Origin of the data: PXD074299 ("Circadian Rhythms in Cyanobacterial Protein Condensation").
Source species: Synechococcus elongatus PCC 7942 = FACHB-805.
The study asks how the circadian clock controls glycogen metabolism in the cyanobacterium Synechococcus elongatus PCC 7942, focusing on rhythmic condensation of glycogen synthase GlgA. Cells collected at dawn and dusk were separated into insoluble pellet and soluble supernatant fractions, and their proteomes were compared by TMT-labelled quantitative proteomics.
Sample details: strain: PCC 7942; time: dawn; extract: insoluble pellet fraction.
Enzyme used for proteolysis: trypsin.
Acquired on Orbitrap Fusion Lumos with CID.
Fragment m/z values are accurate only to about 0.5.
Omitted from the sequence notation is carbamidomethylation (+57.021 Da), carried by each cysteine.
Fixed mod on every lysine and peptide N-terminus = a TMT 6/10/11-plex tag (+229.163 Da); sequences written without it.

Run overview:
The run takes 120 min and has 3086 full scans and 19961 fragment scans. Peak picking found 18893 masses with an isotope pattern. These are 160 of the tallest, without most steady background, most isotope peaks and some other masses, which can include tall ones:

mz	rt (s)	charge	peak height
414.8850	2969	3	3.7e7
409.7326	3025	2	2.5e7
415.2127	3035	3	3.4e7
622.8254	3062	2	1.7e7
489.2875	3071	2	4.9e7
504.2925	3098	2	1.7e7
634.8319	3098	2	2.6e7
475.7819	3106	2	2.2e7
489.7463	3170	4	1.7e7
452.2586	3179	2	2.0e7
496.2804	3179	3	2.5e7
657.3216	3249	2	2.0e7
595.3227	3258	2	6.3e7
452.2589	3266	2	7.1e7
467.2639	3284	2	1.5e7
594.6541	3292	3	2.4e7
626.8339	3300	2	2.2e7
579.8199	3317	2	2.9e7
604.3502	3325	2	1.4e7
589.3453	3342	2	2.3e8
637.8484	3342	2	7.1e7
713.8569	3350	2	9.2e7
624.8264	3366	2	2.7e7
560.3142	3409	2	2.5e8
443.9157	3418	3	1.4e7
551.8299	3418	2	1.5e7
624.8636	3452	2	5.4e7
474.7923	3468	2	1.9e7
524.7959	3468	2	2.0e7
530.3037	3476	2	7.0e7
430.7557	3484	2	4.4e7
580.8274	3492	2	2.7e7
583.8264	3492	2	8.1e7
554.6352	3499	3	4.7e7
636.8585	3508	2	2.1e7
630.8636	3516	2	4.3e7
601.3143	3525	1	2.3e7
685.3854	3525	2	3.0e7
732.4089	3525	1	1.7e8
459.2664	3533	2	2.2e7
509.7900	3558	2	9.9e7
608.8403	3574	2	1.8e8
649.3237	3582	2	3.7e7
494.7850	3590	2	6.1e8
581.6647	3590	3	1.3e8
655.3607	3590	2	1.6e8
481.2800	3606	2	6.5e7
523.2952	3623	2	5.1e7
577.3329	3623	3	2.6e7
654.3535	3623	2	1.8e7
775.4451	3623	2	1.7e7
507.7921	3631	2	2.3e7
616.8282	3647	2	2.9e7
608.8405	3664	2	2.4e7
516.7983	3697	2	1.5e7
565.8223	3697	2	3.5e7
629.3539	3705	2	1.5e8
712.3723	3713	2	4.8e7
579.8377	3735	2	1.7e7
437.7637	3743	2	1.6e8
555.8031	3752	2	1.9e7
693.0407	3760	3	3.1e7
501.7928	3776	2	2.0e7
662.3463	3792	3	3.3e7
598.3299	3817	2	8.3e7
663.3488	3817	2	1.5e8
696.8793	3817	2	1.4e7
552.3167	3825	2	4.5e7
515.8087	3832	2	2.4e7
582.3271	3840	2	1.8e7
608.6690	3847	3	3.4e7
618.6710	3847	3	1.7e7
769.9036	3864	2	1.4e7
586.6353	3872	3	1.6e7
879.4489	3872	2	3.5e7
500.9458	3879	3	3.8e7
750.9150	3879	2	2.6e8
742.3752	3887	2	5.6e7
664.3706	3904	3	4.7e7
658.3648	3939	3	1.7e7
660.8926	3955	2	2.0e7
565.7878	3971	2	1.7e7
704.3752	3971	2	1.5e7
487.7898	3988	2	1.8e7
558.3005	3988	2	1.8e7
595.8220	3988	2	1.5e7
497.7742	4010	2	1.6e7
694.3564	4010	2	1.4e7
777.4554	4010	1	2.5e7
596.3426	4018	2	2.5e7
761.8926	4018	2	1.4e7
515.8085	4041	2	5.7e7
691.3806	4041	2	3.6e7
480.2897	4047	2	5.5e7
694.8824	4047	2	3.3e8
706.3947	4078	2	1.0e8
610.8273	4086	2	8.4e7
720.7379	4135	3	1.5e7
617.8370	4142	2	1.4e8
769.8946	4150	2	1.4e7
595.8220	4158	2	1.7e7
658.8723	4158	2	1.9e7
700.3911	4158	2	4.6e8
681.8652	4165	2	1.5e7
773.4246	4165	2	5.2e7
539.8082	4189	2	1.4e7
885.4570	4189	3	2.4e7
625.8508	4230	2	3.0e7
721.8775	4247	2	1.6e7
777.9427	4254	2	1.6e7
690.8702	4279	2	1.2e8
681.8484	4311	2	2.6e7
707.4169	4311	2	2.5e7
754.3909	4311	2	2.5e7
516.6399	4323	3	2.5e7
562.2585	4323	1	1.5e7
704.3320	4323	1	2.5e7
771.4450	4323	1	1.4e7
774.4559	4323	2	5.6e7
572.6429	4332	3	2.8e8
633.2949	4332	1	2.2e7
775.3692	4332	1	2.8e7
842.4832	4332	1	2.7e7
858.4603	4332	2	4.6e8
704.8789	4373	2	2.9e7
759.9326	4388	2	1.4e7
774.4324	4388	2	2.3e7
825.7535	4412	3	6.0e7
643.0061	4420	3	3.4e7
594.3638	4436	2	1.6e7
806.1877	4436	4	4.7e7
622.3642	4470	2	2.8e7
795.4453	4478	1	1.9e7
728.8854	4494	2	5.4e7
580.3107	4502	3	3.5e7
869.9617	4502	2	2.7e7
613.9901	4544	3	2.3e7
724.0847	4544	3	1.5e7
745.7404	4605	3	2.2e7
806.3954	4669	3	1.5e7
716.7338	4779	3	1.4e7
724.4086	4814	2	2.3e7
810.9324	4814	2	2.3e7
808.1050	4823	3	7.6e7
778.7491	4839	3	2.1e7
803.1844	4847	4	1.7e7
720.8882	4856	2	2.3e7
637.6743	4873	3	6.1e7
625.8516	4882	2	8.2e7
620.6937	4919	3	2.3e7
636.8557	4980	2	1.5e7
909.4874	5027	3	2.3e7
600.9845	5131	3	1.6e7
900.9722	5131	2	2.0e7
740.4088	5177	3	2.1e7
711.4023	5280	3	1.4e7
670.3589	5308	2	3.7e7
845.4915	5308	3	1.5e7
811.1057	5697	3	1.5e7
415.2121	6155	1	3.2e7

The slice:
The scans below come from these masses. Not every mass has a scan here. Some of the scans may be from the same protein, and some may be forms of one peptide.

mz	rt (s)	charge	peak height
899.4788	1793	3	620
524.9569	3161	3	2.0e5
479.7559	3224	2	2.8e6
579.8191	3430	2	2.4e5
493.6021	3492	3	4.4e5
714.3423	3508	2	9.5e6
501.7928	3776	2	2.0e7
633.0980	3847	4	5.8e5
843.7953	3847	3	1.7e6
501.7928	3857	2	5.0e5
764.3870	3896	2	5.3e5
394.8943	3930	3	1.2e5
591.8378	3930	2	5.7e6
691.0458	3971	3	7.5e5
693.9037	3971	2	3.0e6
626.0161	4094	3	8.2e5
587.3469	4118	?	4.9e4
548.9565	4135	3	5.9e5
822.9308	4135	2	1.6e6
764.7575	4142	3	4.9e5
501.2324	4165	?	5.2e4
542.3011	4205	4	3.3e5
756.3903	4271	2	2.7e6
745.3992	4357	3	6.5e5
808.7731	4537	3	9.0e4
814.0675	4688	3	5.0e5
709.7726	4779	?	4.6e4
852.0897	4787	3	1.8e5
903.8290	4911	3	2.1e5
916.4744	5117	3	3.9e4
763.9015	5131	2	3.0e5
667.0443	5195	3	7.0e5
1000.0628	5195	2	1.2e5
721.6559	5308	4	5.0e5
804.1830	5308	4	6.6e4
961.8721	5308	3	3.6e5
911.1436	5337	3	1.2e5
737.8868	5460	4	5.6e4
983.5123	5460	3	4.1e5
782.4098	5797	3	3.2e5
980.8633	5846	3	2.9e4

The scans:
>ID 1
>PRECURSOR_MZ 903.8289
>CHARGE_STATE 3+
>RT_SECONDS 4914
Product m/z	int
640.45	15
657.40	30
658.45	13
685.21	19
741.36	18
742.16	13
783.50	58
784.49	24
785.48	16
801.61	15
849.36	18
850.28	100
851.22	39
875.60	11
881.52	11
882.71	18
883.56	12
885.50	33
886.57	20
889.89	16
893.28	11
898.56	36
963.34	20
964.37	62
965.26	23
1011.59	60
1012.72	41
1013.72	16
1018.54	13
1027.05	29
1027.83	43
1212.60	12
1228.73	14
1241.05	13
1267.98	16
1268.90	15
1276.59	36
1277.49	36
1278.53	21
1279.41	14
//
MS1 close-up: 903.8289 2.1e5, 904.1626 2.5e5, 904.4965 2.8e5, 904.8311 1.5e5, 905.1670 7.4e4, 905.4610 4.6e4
Interpretation: GPNGLDLDKLTNDIQPWQAR [0.99]
Explained peaks:
640.45 → a5 or y5-NH3
657.40 → y5
658.45 → y5 isotope
685.21 → b9++
741.36 → b10++
783.50 → b6
784.49 → b6 isotope
785.48 → y6
850.28 → y12++
881.52 → y7-NH3
898.56 → y7
963.34 → b14++
964.37 → y14++
1011.59 → b8
1012.72 → b8 isotope
1027.05 → b15++
1212.60 → y19++
1228.73 → y10

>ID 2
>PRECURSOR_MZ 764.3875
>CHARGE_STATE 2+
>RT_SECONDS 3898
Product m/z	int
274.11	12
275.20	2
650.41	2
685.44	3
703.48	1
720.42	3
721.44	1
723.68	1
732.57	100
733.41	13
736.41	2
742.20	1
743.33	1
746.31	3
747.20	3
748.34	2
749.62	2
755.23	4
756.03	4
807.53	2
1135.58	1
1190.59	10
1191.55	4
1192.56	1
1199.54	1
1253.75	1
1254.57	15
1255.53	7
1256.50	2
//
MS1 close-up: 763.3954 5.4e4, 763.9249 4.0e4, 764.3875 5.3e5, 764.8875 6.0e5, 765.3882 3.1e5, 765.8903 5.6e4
Interpretation: VNLEM[Oxidation]SGYDVR [0.60]; another sequence or form [0.40]
Explained peaks:
274.11 → y2
685.44 → b4
755.23 → prec-H2O++
1254.57 → b9
1255.53 → b9 isotope

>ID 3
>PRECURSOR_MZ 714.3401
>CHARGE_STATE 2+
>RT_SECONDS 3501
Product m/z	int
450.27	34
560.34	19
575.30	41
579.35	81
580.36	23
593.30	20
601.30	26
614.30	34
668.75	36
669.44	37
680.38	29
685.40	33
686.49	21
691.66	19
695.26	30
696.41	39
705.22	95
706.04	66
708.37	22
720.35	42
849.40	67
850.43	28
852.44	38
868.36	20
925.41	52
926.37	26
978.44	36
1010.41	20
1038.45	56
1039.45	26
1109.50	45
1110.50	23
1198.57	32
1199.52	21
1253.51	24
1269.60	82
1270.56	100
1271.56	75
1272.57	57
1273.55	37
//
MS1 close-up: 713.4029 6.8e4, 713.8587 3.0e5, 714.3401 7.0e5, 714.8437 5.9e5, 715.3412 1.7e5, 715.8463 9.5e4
Interpretation: GYEECGLASGR [0.99]
Explained peaks:
450.27 → b2
560.34 → y6
579.35 → b3
580.36 → b3 isotope
680.38 → a4
705.22 → prec-H2O++
708.37 → b4
720.35 → y7
849.40 → y8
850.43 → y8 isotope
868.36 → b5
925.41 → b6
926.37 → b6 isotope
978.44 → y9
1038.45 → b7
1039.45 → b7 isotope
1109.50 → b8
1110.50 → b8 isotope
1253.51 → b10

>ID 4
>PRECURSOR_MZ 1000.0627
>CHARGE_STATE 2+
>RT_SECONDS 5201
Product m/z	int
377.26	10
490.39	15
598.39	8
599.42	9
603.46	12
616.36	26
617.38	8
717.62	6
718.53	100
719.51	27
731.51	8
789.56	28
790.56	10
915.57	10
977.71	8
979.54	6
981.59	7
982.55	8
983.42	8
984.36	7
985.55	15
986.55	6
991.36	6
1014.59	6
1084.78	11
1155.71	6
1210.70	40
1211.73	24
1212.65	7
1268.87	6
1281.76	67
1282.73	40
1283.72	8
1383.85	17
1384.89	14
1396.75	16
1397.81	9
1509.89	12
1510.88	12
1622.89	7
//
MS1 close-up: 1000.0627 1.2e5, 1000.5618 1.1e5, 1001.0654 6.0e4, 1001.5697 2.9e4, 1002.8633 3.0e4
Interpretation: FILDAPVVAIDQQANR [0.99]
Explained peaks:
377.26 → b1
490.39 → b2
598.39 → y5-H2O
599.42 → y5-NH3
603.46 → b3
616.36 → y5
617.38 → y5 isotope
718.53 → b4
719.51 → b4 isotope
731.51 → y6
789.56 → b5
790.56 → b5 isotope
915.57 → y8
985.55 → b7
986.55 → b7 isotope
991.36 → prec-H2O++
1014.59 → y9
1084.78 → b8
1155.71 → b9
1210.70 → y11
1211.73 → y11 isotope
1268.87 → b10
1281.76 → y12
1282.73 → y12 isotope
1383.85 → b11
1384.89 → b11 isotope
1396.75 → y13
1397.81 → y13 isotope
1509.89 → y14
1510.88 → y14 isotope

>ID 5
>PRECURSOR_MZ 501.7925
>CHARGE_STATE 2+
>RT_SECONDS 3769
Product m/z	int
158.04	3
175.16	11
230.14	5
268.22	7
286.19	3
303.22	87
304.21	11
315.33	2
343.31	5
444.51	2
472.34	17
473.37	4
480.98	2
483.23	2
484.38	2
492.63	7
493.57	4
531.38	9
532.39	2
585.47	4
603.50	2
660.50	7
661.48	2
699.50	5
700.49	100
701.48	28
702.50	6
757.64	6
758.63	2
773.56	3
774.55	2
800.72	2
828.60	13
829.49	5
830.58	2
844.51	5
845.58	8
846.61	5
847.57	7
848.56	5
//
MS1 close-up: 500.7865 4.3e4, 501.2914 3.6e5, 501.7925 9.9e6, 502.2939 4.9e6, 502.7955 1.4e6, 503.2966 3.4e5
Interpretation: IELDGAR [0.99]
Explained peaks:
175.16 → y1
286.19 → y3-NH3
303.22 → y3
315.33 → a1
343.31 → b1
472.34 → b2
473.37 → b2 isotope
531.38 → y5
532.39 → y5 isotope
585.47 → b3
660.50 → y6
661.48 → y6 isotope
700.49 → b4
701.48 → b4 isotope
757.64 → b5
758.63 → b5 isotope
828.60 → b6
829.49 → b6 isotope

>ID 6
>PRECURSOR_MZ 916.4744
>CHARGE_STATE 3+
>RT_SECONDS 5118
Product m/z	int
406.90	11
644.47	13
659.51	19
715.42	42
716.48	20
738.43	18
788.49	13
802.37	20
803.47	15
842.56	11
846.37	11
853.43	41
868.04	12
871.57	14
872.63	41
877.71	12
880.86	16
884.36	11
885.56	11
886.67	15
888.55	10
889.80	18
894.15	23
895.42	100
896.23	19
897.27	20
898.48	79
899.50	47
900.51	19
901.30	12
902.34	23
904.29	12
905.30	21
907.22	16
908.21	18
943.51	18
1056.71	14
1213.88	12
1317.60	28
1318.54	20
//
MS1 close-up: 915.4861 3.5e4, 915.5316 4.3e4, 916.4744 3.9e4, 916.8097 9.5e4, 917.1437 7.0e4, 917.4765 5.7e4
Interpretation: DSLVAPMLVQFPAGHEYLVEM[Oxidation]R [0.90]
Explained peaks:
406.90 → b6++
644.47 → b4
659.51 → y11++
715.42 → b5
716.48 → b5 isotope
846.37 → y14++
894.15 → y15-H2O++
897.27 → b15++
943.51 → b7
1056.71 → b8
1213.88 → b20++
1317.60 → y11
1318.54 → y11 isotope

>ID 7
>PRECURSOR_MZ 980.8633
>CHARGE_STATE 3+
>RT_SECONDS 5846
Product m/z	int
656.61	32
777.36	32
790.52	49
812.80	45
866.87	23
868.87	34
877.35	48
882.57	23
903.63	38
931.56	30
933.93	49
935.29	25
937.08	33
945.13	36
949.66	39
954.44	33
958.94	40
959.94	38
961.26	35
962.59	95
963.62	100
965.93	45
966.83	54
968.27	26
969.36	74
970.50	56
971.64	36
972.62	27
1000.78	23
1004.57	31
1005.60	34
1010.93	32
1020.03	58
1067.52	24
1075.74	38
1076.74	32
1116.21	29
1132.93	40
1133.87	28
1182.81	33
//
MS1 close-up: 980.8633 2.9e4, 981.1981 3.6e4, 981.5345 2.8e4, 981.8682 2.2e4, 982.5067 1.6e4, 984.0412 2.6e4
Interpretation: RPADWQTLNIQAELATILTQASDR [0.90]
Explained peaks:
656.61 → b9++
790.52 → y7
812.80 → b12++
877.35 → b13++
903.63 → y8
933.93 → b14++
969.36 → b15++
1004.57 → y9
1020.03 → b16++
1067.52 → b17-H2O++ or b7-NH3
1075.74 → y10
1076.74 → y10 isotope
1132.93 → b18++

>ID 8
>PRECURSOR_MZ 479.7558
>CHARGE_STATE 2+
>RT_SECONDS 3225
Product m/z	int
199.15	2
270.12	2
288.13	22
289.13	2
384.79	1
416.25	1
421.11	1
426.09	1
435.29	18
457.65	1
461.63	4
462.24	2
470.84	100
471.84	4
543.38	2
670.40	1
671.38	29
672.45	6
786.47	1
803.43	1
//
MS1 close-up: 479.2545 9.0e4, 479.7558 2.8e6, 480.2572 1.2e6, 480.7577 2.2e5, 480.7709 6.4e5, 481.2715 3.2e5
Interpretation: SPEQPTA [0.90]
Explained peaks:
288.13 → y3
470.84 → prec-H2O++
671.38 → b4
672.45 → b4 isotope

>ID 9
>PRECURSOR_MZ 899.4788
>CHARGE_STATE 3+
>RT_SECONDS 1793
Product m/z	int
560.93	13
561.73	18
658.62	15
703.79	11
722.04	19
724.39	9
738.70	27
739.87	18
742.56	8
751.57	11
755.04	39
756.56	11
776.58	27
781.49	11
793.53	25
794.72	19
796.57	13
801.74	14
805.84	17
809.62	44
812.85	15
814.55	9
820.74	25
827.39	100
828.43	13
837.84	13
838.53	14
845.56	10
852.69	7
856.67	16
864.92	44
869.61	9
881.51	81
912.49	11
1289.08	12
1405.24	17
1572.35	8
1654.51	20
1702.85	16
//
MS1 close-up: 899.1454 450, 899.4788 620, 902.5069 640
Interpretation: none found

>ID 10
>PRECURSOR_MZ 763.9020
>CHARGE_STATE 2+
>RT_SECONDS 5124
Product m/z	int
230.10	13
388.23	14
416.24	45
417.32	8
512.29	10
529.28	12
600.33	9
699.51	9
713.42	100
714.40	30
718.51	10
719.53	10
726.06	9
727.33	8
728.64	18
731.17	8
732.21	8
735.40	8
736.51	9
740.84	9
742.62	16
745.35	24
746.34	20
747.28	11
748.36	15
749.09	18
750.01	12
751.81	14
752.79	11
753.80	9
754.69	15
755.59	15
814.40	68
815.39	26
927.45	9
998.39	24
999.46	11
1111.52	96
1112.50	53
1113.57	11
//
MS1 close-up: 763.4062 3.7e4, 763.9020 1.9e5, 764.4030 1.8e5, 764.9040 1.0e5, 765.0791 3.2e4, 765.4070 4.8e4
Interpretation: WPWDLAPQER [0.99]
Explained peaks:
388.23 → a1
416.24 → b1
417.32 → b1 isotope
512.29 → y4-NH3
529.28 → y4
600.33 → y5
699.51 → b3
713.42 → y6
714.40 → y6 isotope
814.40 → b4
815.39 → b4 isotope
927.45 → b5
998.39 → b6
999.46 → b6 isotope
1111.52 → y9
1112.50 → y9 isotope

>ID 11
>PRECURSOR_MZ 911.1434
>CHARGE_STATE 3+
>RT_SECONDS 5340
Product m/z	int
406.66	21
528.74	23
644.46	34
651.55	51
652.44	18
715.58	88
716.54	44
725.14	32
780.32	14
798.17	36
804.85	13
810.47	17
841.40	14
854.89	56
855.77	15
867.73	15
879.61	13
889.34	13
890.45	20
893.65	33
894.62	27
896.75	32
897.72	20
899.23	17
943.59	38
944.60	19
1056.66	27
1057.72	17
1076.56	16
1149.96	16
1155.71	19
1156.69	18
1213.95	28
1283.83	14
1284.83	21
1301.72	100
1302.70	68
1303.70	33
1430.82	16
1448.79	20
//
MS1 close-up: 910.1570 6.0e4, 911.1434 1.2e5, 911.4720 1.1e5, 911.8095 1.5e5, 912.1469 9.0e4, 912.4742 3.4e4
Against scan 6, the neutral mass is about 15.99 Da lighter. The peaks in common include scan 6's b4, b5, b7, b8 and b20++. Shifted by that mass, divided by the ion's charge: that scan's y11 to 1301.72, y11++ to 651.55.
Interpretation: DSLVAPMLVQFPAGHEYLVEMR [0.99]
Explained peaks:
644.46 → b4
651.55 → y11++
715.58 → b5
716.54 → b5 isotope
725.14 → y12++
810.47 → y6
943.59 → b7
944.60 → b7 isotope
1056.66 → b8
1057.72 → b8 isotope
1076.56 → y8
1155.71 → b9
1156.69 → b9 isotope
1213.95 → b20++
1283.83 → b10
1301.72 → y11
1302.70 → y11 isotope
1430.82 → b11
1448.79 → y12

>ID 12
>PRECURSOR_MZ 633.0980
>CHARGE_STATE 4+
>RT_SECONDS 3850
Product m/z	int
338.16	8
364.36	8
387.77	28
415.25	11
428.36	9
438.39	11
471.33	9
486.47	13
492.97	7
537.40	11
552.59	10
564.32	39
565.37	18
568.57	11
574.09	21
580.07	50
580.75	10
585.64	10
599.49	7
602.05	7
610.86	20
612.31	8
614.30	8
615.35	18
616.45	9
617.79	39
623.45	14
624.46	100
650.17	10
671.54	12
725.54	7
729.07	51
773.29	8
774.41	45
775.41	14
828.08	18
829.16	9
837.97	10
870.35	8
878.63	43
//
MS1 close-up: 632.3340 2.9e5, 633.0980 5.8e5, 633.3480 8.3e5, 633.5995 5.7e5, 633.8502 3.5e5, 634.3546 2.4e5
Interpretation: LQQQQEKDPTTPLPEYR [0.99]
Explained peaks:
338.16 → y2
364.36 → b4++
387.77 → y6++
438.39 → y7++
471.33 → b2
492.97 → b6++
537.40 → y9++
564.32 → y4
565.37 → y4 isotope
599.49 → b3
602.05 → y13+++
671.54 → b7++
729.07 → b8++
773.29 → y11++
774.41 → y6
775.41 → y6 isotope
828.08 → b10++
837.97 → y12++
878.63 → b11++

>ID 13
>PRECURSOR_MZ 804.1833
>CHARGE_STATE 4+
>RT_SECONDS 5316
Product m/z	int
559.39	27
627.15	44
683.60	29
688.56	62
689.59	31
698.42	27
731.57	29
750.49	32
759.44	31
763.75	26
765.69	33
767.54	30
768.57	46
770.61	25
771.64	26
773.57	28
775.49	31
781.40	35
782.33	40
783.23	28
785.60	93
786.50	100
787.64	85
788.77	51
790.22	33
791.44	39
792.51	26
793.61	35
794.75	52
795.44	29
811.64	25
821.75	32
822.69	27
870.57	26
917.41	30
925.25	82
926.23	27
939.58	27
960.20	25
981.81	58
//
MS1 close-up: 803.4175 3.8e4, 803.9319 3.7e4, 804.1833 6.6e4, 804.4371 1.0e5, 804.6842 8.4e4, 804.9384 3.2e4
Interpretation: GSPFADINYTVNLQVLPSEQIAQVQPR [0.90]
Explained peaks:
627.15 → y5
683.60 → y12++
698.42 → y6
811.64 → b13++ or y7
917.41 → b7
925.25 → b15++
939.58 → y8
960.20 → y17++
981.81 → b16++

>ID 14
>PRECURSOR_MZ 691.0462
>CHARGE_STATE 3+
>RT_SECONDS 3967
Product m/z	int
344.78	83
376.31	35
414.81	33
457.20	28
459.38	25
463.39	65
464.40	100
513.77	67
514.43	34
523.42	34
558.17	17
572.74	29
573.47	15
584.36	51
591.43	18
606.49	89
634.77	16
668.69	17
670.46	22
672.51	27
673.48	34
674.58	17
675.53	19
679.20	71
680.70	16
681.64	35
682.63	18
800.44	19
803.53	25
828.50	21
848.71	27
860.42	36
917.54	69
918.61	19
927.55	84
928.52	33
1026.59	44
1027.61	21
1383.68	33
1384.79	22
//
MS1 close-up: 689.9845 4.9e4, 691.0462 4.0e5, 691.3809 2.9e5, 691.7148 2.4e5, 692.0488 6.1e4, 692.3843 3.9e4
Interpretation: EPQPFVVQGGDPQSK [0.99]
Explained peaks:
344.78 → y4++
376.31 → y1
459.38 → y7++
463.39 → y2
464.40 → b6++
513.77 → b7++
523.42 → y8++
572.74 → y9++
584.36 → b3
591.43 → y3
606.49 → b9++
634.77 → b10++
670.46 → y4-H2O
800.44 → a5
803.53 → y5
828.50 → b5
848.71 → b14++
860.42 → y6
917.54 → y7
918.61 → y7 isotope
927.55 → b6
928.52 → b6 isotope
1026.59 → b7
1027.61 → b7 isotope
1383.68 → b11
1384.79 → b11 isotope

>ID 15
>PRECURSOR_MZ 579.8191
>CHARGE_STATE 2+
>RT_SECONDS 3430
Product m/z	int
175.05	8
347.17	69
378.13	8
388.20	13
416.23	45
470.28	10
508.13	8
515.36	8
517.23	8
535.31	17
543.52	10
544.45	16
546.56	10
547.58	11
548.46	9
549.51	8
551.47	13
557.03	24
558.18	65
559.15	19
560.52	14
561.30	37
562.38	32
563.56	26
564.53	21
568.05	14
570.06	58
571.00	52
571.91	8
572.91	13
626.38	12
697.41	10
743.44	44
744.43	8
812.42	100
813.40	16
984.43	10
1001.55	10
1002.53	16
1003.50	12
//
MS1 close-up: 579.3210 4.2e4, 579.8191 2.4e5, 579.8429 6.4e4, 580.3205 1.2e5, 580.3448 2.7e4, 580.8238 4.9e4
Interpretation: GEPIADTAR [0.99]
Explained peaks:
175.05 → y1
347.17 → y3
388.20 → a2
416.23 → b2
515.36 → y5-H2O
626.38 → b4
697.41 → b5
743.44 → y7
744.43 → y7 isotope
812.42 → b6
813.40 → b6 isotope
984.43 → b8

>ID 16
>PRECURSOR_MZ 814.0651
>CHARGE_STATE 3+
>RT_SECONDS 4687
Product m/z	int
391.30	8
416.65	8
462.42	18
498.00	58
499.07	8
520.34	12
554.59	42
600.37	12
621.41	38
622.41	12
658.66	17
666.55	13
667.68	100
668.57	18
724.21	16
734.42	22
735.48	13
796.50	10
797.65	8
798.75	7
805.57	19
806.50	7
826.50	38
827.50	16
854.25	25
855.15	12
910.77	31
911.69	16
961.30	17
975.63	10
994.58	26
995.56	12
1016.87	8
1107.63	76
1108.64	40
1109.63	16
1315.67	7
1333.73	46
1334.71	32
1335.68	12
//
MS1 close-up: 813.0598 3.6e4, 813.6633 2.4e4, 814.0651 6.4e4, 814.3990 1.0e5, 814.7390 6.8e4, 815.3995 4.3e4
Interpretation: YAMACPALPTCGLAITESER [0.99]
Explained peaks:
391.30 → y3
462.42 → b6++
498.00 → b7++
520.34 → y4
554.59 → b8++
621.41 → y5
622.41 → y5 isotope
658.66 → y12-H2O++
666.55 → b4
667.68 → y12++
724.21 → y13++
734.42 → y6
735.48 → y6 isotope
805.57 → y7
806.50 → y7 isotope
826.50 → b5
827.50 → b5 isotope
854.25 → b14++
910.77 → b15++
961.30 → b16++
975.63 → y9
994.58 → b7
995.56 → b7 isotope
1016.87 → b17-H2O++
1107.63 → b8
1108.64 → b8 isotope
1315.67 → y12-H2O
1333.73 → y12
1334.71 → y12 isotope

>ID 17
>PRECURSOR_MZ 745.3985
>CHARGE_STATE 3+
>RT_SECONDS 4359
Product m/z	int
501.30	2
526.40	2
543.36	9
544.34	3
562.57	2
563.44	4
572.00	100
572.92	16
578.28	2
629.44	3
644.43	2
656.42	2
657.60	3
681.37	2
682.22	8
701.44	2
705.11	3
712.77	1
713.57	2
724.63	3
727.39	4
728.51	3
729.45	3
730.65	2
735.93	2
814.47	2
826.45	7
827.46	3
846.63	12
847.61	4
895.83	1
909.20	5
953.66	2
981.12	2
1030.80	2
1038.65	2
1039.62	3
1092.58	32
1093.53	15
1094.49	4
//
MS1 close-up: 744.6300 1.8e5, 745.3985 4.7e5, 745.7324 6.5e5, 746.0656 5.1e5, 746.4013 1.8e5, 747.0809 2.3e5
Interpretation: VVDIASYN[Deamidated]CRPGEVIGVR [0.99]
Explained peaks:
543.36 → y5 or b3
572.00 → y10++
629.44 → y11++
656.42 → b4
727.39 → b5
814.47 → b6
826.45 → y8
827.46 → y8 isotope
846.63 → y15++ or b13++
1092.58 → b8
1093.53 → b8 isotope

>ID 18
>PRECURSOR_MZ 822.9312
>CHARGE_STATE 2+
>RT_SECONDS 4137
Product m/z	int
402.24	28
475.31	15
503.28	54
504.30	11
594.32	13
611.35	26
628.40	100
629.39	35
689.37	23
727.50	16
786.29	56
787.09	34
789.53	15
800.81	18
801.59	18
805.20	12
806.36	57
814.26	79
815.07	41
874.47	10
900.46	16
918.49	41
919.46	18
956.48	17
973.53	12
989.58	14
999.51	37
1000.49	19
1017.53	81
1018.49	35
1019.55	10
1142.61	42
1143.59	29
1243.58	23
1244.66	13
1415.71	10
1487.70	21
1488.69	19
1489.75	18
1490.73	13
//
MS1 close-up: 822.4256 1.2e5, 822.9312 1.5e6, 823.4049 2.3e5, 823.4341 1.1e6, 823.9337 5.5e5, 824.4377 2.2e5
Interpretation: SGEWQTVPELNR [0.90]
Explained peaks:
402.24 → y3
475.31 → a3
503.28 → b3
504.30 → b3 isotope
611.35 → y5-NH3
628.40 → y5
629.39 → y5 isotope
689.37 → b4
727.50 → y6
814.26 → prec-H2O++
900.46 → b6-H2O
918.49 → b6
919.46 → b6 isotope
956.48 → y8
989.58 → a7
999.51 → b7-H2O
1017.53 → b7
1018.49 → b7 isotope
1142.61 → y9
1143.59 → y9 isotope
1243.58 → b9
1244.66 → b9 isotope

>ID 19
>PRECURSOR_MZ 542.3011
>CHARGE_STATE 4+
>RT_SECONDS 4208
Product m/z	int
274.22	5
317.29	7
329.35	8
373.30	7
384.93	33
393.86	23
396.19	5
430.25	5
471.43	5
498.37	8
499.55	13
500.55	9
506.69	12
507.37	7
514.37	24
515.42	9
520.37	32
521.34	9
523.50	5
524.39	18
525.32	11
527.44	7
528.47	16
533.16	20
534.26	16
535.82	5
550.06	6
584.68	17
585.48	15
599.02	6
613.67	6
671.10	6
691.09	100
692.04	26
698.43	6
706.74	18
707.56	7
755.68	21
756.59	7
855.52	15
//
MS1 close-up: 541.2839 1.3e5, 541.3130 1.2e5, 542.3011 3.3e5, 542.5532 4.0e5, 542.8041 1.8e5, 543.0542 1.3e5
Interpretation: RLLEEQGLPDEHFVVR [0.99]
Explained peaks:
274.22 → y2
329.35 → y5++
373.30 → y3
393.86 → y6++
471.43 → a2
499.55 → b2 or y8++
520.37 → y4
521.34 → y4 isotope
528.47 → b7++
691.09 → b10++
755.68 → b11++

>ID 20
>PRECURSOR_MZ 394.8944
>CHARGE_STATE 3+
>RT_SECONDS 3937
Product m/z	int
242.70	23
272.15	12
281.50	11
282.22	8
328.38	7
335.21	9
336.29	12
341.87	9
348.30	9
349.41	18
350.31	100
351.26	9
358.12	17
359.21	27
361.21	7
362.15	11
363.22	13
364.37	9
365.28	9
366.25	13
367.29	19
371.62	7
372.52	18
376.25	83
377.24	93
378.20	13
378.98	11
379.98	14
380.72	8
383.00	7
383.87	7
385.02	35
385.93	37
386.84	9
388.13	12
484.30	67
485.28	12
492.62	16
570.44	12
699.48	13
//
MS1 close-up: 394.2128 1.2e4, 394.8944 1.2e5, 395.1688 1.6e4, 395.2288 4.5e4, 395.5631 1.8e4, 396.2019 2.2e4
Interpretation: LNLEPDPR [0.90]
Explained peaks:
242.70 → y4++
272.15 → y2
350.31 → b4++
484.30 → y4
485.28 → y4 isotope
570.44 → b3
699.48 → b4

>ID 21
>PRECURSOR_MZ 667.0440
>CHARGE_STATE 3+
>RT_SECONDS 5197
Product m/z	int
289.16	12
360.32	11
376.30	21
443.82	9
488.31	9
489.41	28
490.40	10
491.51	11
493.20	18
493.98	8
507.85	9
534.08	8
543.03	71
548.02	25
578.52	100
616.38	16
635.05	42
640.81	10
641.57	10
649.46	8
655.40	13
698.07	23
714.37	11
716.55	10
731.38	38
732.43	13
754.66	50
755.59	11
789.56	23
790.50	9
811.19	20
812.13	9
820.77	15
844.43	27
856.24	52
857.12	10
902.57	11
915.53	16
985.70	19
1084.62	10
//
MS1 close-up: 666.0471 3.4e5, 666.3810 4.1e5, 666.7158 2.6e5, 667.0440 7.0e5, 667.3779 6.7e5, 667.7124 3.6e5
The same neutral mass as scan 4, in a different charge state and at about the same time. The peaks in common include scan 4's b5, b7, b8, y5, y6 and y8.
Interpretation: FILDAPVVAIDQQANR [0.99]
Explained peaks:
289.16 → y2
360.32 → y3
488.31 → y4
507.85 → y9++
534.08 → b8-H2O++
543.03 → b8++
578.52 → b9++
616.38 → y5
635.05 → b10++
641.57 → y12++
714.37 → y6-NH3
731.38 → y6
732.43 → y6 isotope
789.56 → b5
790.50 → b5 isotope
820.77 → b13++
844.43 → y7
856.24 → b14++
915.53 → y8
985.70 → b7
1084.62 → b8

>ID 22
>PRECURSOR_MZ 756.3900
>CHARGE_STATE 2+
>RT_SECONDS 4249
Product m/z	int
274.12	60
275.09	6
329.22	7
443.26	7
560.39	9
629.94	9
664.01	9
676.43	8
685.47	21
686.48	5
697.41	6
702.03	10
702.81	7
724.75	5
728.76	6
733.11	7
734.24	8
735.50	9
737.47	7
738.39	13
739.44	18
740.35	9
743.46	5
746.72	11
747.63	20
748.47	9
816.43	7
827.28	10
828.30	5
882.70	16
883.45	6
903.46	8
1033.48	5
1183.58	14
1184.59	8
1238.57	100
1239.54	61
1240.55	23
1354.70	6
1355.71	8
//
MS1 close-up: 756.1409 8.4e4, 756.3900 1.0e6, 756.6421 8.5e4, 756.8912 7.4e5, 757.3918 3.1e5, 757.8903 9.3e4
Interpretation: VNLEMSGYDVR [0.99]
Explained peaks:
274.12 → y2
329.22 → b1
443.26 → b2
685.47 → b4
686.48 → b4 isotope
747.63 → prec-H2O++
816.43 → b5
827.28 → y7
828.30 → y7 isotope
903.46 → b6
1183.58 → y10
1184.59 → y10 isotope
1238.57 → b9
1239.54 → b9 isotope

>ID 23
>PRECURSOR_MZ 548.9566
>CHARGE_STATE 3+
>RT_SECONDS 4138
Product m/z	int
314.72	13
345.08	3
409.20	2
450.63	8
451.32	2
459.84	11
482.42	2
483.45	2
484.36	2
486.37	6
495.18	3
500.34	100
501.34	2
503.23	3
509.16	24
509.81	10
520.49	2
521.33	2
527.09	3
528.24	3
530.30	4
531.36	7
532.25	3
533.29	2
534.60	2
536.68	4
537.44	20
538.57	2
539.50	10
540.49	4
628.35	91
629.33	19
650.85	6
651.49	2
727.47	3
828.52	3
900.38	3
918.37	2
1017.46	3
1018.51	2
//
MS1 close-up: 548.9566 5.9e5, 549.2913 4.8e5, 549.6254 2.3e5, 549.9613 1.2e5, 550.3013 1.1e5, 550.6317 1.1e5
The same neutral mass as scan 18, in a different charge state and at about the same time. Recurring here: that scan's b3, b6, b7, y5 and y6.
Interpretation: SGEWQTVPELNR [0.90]
Explained peaks:
314.72 → y5++
459.84 → b6++
500.34 → b7-H2O++
503.23 → b3
509.16 → b7++
531.36 → y4
532.25 → y4 isotope
628.35 → y5
629.33 → y5 isotope
727.47 → y6
828.52 → y7
918.37 → b6
1017.46 → b7
1018.51 → b7 isotope

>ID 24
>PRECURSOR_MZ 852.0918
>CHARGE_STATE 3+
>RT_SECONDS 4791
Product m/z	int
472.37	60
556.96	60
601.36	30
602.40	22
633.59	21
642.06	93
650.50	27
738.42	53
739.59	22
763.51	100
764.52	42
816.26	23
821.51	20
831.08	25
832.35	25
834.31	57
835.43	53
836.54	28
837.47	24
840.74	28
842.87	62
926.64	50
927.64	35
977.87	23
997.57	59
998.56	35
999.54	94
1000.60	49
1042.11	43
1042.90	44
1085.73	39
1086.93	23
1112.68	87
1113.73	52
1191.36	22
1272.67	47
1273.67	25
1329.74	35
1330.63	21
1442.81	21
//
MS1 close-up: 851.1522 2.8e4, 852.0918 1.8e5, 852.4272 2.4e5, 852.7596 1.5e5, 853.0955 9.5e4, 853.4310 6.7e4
Interpretation: EAYGIYACN[Deamidated]GILFNHESPLR [0.95]
Explained peaks:
472.37 → y4
556.96 → y9++
601.36 → y5
642.06 → y11++
650.50 → b4
738.42 → y6
739.59 → y6 isotope
763.51 → b5
764.52 → b5 isotope
926.64 → b6
927.64 → b6 isotope
977.87 → b15++
997.57 → b7
998.56 → b7 isotope
999.54 → y8
1000.60 → y8 isotope
1042.11 → b16++
1085.73 → b17++
1112.68 → y9
1113.73 → y9 isotope
1272.67 → b9
1273.67 → b9 isotope
1329.74 → b10
1330.63 → b10 isotope
1442.81 → b11

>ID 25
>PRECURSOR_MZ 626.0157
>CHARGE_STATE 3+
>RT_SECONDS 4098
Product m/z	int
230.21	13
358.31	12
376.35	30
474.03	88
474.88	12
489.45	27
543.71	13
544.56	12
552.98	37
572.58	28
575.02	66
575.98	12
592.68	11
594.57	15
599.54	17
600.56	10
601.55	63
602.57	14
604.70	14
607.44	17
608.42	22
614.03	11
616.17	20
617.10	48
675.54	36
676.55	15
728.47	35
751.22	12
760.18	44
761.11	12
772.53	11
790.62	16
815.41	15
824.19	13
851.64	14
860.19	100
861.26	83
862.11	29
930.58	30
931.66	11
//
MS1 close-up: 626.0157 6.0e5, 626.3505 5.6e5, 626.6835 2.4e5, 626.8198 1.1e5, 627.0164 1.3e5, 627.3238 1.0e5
Interpretation: QLQESDRDWLK [0.99]
Explained peaks:
358.31 → b1
376.35 → y1
474.03 → y5++
489.45 → y2
575.02 → y7++
599.54 → b3
601.55 → b8++
675.54 → y3
676.55 → y3 isotope
728.47 → b4
751.22 → b10++ or y10-H2O++
760.18 → y10++
772.53 → y4-H2O
790.62 → y4
815.41 → b5
930.58 → b6
931.66 → b6 isotope

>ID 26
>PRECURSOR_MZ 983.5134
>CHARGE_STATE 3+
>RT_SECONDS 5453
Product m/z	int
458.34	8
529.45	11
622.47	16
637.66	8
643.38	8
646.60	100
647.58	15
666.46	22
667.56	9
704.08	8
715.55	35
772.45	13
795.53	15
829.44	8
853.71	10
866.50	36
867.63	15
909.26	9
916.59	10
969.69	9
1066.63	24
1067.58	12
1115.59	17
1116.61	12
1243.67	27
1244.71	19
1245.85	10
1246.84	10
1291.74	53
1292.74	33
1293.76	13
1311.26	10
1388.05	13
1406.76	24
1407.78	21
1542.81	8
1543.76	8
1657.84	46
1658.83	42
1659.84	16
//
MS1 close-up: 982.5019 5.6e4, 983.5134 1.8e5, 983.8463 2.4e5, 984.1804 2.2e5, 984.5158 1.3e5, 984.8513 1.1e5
Interpretation: VWQEGSAQQWLDPQSIAEHAGLLR [0.99]
Explained peaks:
458.34 → y4
529.45 → y5
622.47 → b9++
637.66 → y12-H2O++
643.38 → b3
646.60 → y12++
666.46 → y6
667.56 → y6 isotope
704.08 → y13++
715.55 → b10++
772.45 → b4
795.53 → y7
829.44 → b5 or b12++
853.71 → y15++
866.50 → y8
867.63 → y8 isotope
916.59 → b6
1066.63 → y10
1067.58 → y10 isotope
1115.59 → b8
1116.61 → b8 isotope
1243.67 → b9
1244.71 → b9 isotope
1291.74 → y12
1292.74 → y12 isotope
1388.05 → b23++
1406.76 → y13
1407.78 → y13 isotope
1542.81 → b11
1543.76 → b11 isotope
1657.84 → b12
1658.83 → b12 isotope

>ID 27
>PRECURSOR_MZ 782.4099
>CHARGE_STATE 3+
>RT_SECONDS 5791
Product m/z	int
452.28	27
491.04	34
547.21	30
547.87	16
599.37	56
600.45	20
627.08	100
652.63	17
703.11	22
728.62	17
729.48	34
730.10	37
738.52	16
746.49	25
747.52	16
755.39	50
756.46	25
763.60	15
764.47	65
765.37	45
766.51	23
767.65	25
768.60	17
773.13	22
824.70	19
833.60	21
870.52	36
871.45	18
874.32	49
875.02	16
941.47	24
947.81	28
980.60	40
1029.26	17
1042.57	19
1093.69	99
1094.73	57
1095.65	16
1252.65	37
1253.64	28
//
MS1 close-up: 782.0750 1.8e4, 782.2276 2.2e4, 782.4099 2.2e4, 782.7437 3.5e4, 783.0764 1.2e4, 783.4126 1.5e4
Interpretation: FNVDQFLPITAN[Deamidated]GVFYNR [0.98]
Explained peaks:
452.28 → y3
599.37 → y4
600.45 → y4 isotope
627.08 → y11++
652.63 → b9++
703.11 → b10++
729.48 → b11-H2O++
738.52 → b11++
755.39 → y6
756.46 → y6 isotope
824.70 → b13++
833.60 → b5
870.52 → y7
871.45 → y7 isotope
874.32 → b14++
941.47 → y8
947.81 → b15++
980.60 → b6
1029.26 → b16++
1042.57 → y9
1093.69 → b7
1094.73 → b7 isotope
1252.65 → y11
1253.64 → y11 isotope

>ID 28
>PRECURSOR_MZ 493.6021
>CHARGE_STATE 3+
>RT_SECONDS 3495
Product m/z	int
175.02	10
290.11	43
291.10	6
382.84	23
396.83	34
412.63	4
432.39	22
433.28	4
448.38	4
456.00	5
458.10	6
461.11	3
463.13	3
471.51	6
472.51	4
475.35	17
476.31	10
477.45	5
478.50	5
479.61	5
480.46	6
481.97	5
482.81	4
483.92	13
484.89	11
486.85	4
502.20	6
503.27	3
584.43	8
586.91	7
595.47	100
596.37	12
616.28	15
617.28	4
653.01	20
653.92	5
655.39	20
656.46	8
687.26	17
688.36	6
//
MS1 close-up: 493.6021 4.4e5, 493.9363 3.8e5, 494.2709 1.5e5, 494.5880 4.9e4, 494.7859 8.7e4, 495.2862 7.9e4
Interpretation: LLQAHANPDDR [0.99]
Explained peaks:
175.02 → y1
290.11 → y2
396.83 → b5++
412.63 → y7++
432.39 → b6++
448.38 → y8++
502.20 → y4
584.43 → b3
595.47 → b9++
616.28 → y5
617.28 → y5 isotope
653.01 → b10++
655.39 → b4
656.46 → b4 isotope
687.26 → y6
688.36 → y6 isotope

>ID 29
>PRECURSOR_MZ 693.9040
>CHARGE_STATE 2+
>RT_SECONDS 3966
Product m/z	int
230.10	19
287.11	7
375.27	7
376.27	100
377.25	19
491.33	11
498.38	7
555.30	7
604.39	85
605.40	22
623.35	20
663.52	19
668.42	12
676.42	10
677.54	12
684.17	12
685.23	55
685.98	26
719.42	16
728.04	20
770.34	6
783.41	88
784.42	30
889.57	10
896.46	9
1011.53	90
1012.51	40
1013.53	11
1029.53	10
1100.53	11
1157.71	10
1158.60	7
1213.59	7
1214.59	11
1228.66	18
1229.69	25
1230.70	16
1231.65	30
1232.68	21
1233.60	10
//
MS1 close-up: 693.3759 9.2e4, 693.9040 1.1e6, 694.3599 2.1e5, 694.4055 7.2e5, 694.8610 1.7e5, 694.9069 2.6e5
Interpretation: GPNGLDLDK [0.99]
Explained peaks:
287.11 → b1
376.27 → y1
377.25 → y1 isotope
491.33 → y2
498.38 → b3
555.30 → b4
604.39 → y3
605.40 → y3 isotope
668.42 → b5
685.23 → prec-H2O++
719.42 → y4
783.41 → b6
784.42 → b6 isotope
889.57 → y6
896.46 → b7
1011.53 → b8
1012.51 → b8 isotope
1100.53 → y8

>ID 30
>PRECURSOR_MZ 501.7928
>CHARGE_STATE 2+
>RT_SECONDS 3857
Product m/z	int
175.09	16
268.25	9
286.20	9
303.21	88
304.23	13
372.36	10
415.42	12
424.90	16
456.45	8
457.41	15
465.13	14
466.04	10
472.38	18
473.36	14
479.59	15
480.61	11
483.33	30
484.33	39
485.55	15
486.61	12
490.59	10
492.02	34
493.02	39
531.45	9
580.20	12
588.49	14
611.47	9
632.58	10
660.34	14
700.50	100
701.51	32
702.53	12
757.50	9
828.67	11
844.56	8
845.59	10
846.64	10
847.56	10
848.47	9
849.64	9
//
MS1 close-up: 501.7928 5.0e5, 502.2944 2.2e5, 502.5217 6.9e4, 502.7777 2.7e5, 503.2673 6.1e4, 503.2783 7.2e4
The same precursor as scan 5. The peaks in common include scan 5's b2, b4, b5, y1, y3, y5 and y6.
Interpretation: IELDGAR [0.99]
Explained peaks:
175.09 → y1
286.20 → y3-NH3
303.21 → y3
472.38 → b2
493.02 → prec-H2O++
531.45 → y5
660.34 → y6
700.50 → b4
701.51 → b4 isotope
757.50 → b5

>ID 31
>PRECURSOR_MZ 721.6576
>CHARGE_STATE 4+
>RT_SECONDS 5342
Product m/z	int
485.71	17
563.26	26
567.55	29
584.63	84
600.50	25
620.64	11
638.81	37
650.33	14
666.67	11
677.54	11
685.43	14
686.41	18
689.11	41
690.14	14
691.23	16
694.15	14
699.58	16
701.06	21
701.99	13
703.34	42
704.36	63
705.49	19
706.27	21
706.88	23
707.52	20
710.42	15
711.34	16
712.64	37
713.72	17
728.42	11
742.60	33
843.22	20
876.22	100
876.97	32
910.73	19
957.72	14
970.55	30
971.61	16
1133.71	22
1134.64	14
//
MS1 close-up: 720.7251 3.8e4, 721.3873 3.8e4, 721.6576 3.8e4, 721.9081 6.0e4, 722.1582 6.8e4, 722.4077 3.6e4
Interpretation: LVTANLEYPGLANVPVHLDFDK [0.90]
Explained peaks:
584.63 → y14+++
600.50 → y8++
701.06 → b11++
710.42 → b5-H2O
728.42 → b5
742.60 → y11++
843.22 → b14++
876.22 → y14++
957.72 → y15++
970.55 → b7
971.61 → b7 isotope
1133.71 → b8
1134.64 → b8 isotope

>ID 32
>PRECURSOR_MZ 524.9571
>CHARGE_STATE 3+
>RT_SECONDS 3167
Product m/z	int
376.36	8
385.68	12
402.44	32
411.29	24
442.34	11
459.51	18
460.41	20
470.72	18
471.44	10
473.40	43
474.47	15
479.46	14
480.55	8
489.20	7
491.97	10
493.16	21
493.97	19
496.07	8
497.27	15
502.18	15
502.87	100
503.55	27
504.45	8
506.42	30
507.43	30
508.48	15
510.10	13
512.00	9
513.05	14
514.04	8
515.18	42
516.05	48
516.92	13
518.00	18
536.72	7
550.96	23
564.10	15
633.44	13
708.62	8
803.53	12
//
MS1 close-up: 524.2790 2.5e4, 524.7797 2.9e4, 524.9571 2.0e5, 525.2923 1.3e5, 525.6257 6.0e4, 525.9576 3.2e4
Interpretation: SGQTTVHCPK [0.99]
Explained peaks:
376.36 → y1
402.44 → b6++
470.72 → b7++
473.40 → y2
474.47 → y2 isotope
502.18 → b3
536.72 → y7++
550.96 → b8++
633.44 → y3
803.53 → b6

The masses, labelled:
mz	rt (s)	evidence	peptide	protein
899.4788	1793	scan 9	unknown	-
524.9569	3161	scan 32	SGQTTVHCPK	argF
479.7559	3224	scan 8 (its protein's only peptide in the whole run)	SPEQPTA	UPF0033 domain-containing protein (Q31LG4) (rests on one peptide)
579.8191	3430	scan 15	GEPIADTAR	argF
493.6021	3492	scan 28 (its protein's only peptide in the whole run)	LLQAHANPDDR	Exonuclease RecJ (Q31QX0) (rests on one peptide)
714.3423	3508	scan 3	GYEECGLASGR	Outer envelope membrane protein (Q31PR1)
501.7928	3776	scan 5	IELDGAR	Outer envelope membrane protein (Q31PR1)
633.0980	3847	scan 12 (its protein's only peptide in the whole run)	LQQQQEKDPTTPLPEYR	ppc (rests on one peptide)
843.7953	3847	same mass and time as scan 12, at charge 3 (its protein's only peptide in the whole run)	LQQQQEKDPTTPLPEYR	ppc (rests on one peptide)
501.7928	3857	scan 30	IELDGAR	Outer envelope membrane protein (Q31PR1)
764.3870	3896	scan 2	VNLEM[Oxidation]SGYDVR (uncertain)	rpaA, if the peptide is right
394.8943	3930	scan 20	LNLEPDPR	Outer envelope membrane protein (Q31PR1)
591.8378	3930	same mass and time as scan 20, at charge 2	LNLEPDPR	Outer envelope membrane protein (Q31PR1)
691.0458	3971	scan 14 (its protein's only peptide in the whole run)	EPQPFVVQGGDPQSK	Peptidyl-prolyl cis-trans isomerase (Q31QI4) (rests on one peptide)
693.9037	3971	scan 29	GPNGLDLDK	psbC
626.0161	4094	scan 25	QLQESDRDWLK	Proteasome-type protease (Q31PF4)
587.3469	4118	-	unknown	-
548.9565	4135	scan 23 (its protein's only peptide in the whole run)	SGEWQTVPELNR	Probable oxidoreductase (Q31MM4) (rests on one peptide)
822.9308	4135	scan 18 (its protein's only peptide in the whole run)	SGEWQTVPELNR	Probable oxidoreductase (Q31MM4) (rests on one peptide)
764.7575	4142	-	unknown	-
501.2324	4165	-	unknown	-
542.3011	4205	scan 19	RLLEEQGLPDEHFVVR	sir
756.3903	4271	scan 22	VNLEMSGYDVR	rpaA
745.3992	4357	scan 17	VVDIASYN[Deamidated]CRPGEVIGVR	rpsD
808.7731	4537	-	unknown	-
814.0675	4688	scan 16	YAMACPALPTCGLAITESER	sir
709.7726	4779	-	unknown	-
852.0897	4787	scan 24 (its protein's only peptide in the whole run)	EAYGIYACN[Deamidated]GILFNHESPLR	gmd (rests on one peptide)
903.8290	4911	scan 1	GPNGLDLDKLTNDIQPWQAR	psbC
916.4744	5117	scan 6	DSLVAPMLVQFPAGHEYLVEM[Oxidation]R	Proteasome-type protease (Q31PF4)
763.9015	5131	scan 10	WPWDLAPQER	UDP-galactopyranose mutase (Q31PP3)
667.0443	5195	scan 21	FILDAPVVAIDQQANR	UDP-galactopyranose mutase (Q31PP3)
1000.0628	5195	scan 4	FILDAPVVAIDQQANR	UDP-galactopyranose mutase (Q31PP3)
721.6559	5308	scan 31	LVTANLEYPGLANVPVHLDFDK	rpsD
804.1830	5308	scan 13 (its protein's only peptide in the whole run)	GSPFADINYTVNLQVLPSEQIAQVQPR	Inner membrane protein-like (Q31MS2) (rests on one peptide)
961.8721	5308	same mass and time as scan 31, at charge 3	LVTANLEYPGLANVPVHLDFDK	rpsD
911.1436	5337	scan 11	DSLVAPMLVQFPAGHEYLVEMR	Proteasome-type protease (Q31PF4)
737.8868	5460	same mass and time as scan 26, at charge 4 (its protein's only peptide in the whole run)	VWQEGSAQQWLDPQSIAEHAGLLR	Uncharacterized protein (Q31KX9) (rests on one peptide)
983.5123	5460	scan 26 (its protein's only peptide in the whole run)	VWQEGSAQQWLDPQSIAEHAGLLR	Uncharacterized protein (Q31KX9) (rests on one peptide)
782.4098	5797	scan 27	FNVDQFLPITAN[Deamidated]GVFYNR	Outer envelope membrane protein (Q31PR1)
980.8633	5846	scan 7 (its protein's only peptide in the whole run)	RPADWQTLNIQAELATILTQASDR	Adenosylcobinamide kinase (Q31PJ9) (rests on one peptide)

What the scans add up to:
- Scans 1 and 29: 2 peptides of Photosystem II CP43 reaction center protein (psbC, P11004). These scans cover residues 359-378 of its 461 residues.
- Scans 3, 5, 20, 27 and 30: 4 peptides of Outer envelope membrane protein (Synpcc7942_0928, Q31PR1). These scans cover residues 199-205, 337-344, 543-560 and 623-633 of its 721 residues.
- Scans 4, 10 and 21: 2 peptides of UDP-galactopyranose mutase (Synpcc7942_0946, Q31PP3). These scans cover residues 140-149 and 259-274 of its 495 residues.
- Scans 6, 11 and 25: 2 peptides of Proteasome-type protease (Synpcc7942_1035, Q31PF4). These scans cover residues 94-104 and 201-222 of its 264 residues.
- Scans 15 and 32: 2 peptides of Ornithine carbamoyltransferase (argF, Q935Y4). These scans cover residues 31-40 and 81-89 of its 305 residues.
- Scans 16 and 19: 2 peptides of Sulfite reductase [ferredoxin] (sir, P30008). These scans cover residues 442-461 and 472-487 of its 624 residues.
- Scans 17 and 31: 2 peptides of Small ribosomal subunit protein uS4 (rpsD, Q31N52). These scans cover residues 123-140 and 148-169 of its 202 residues.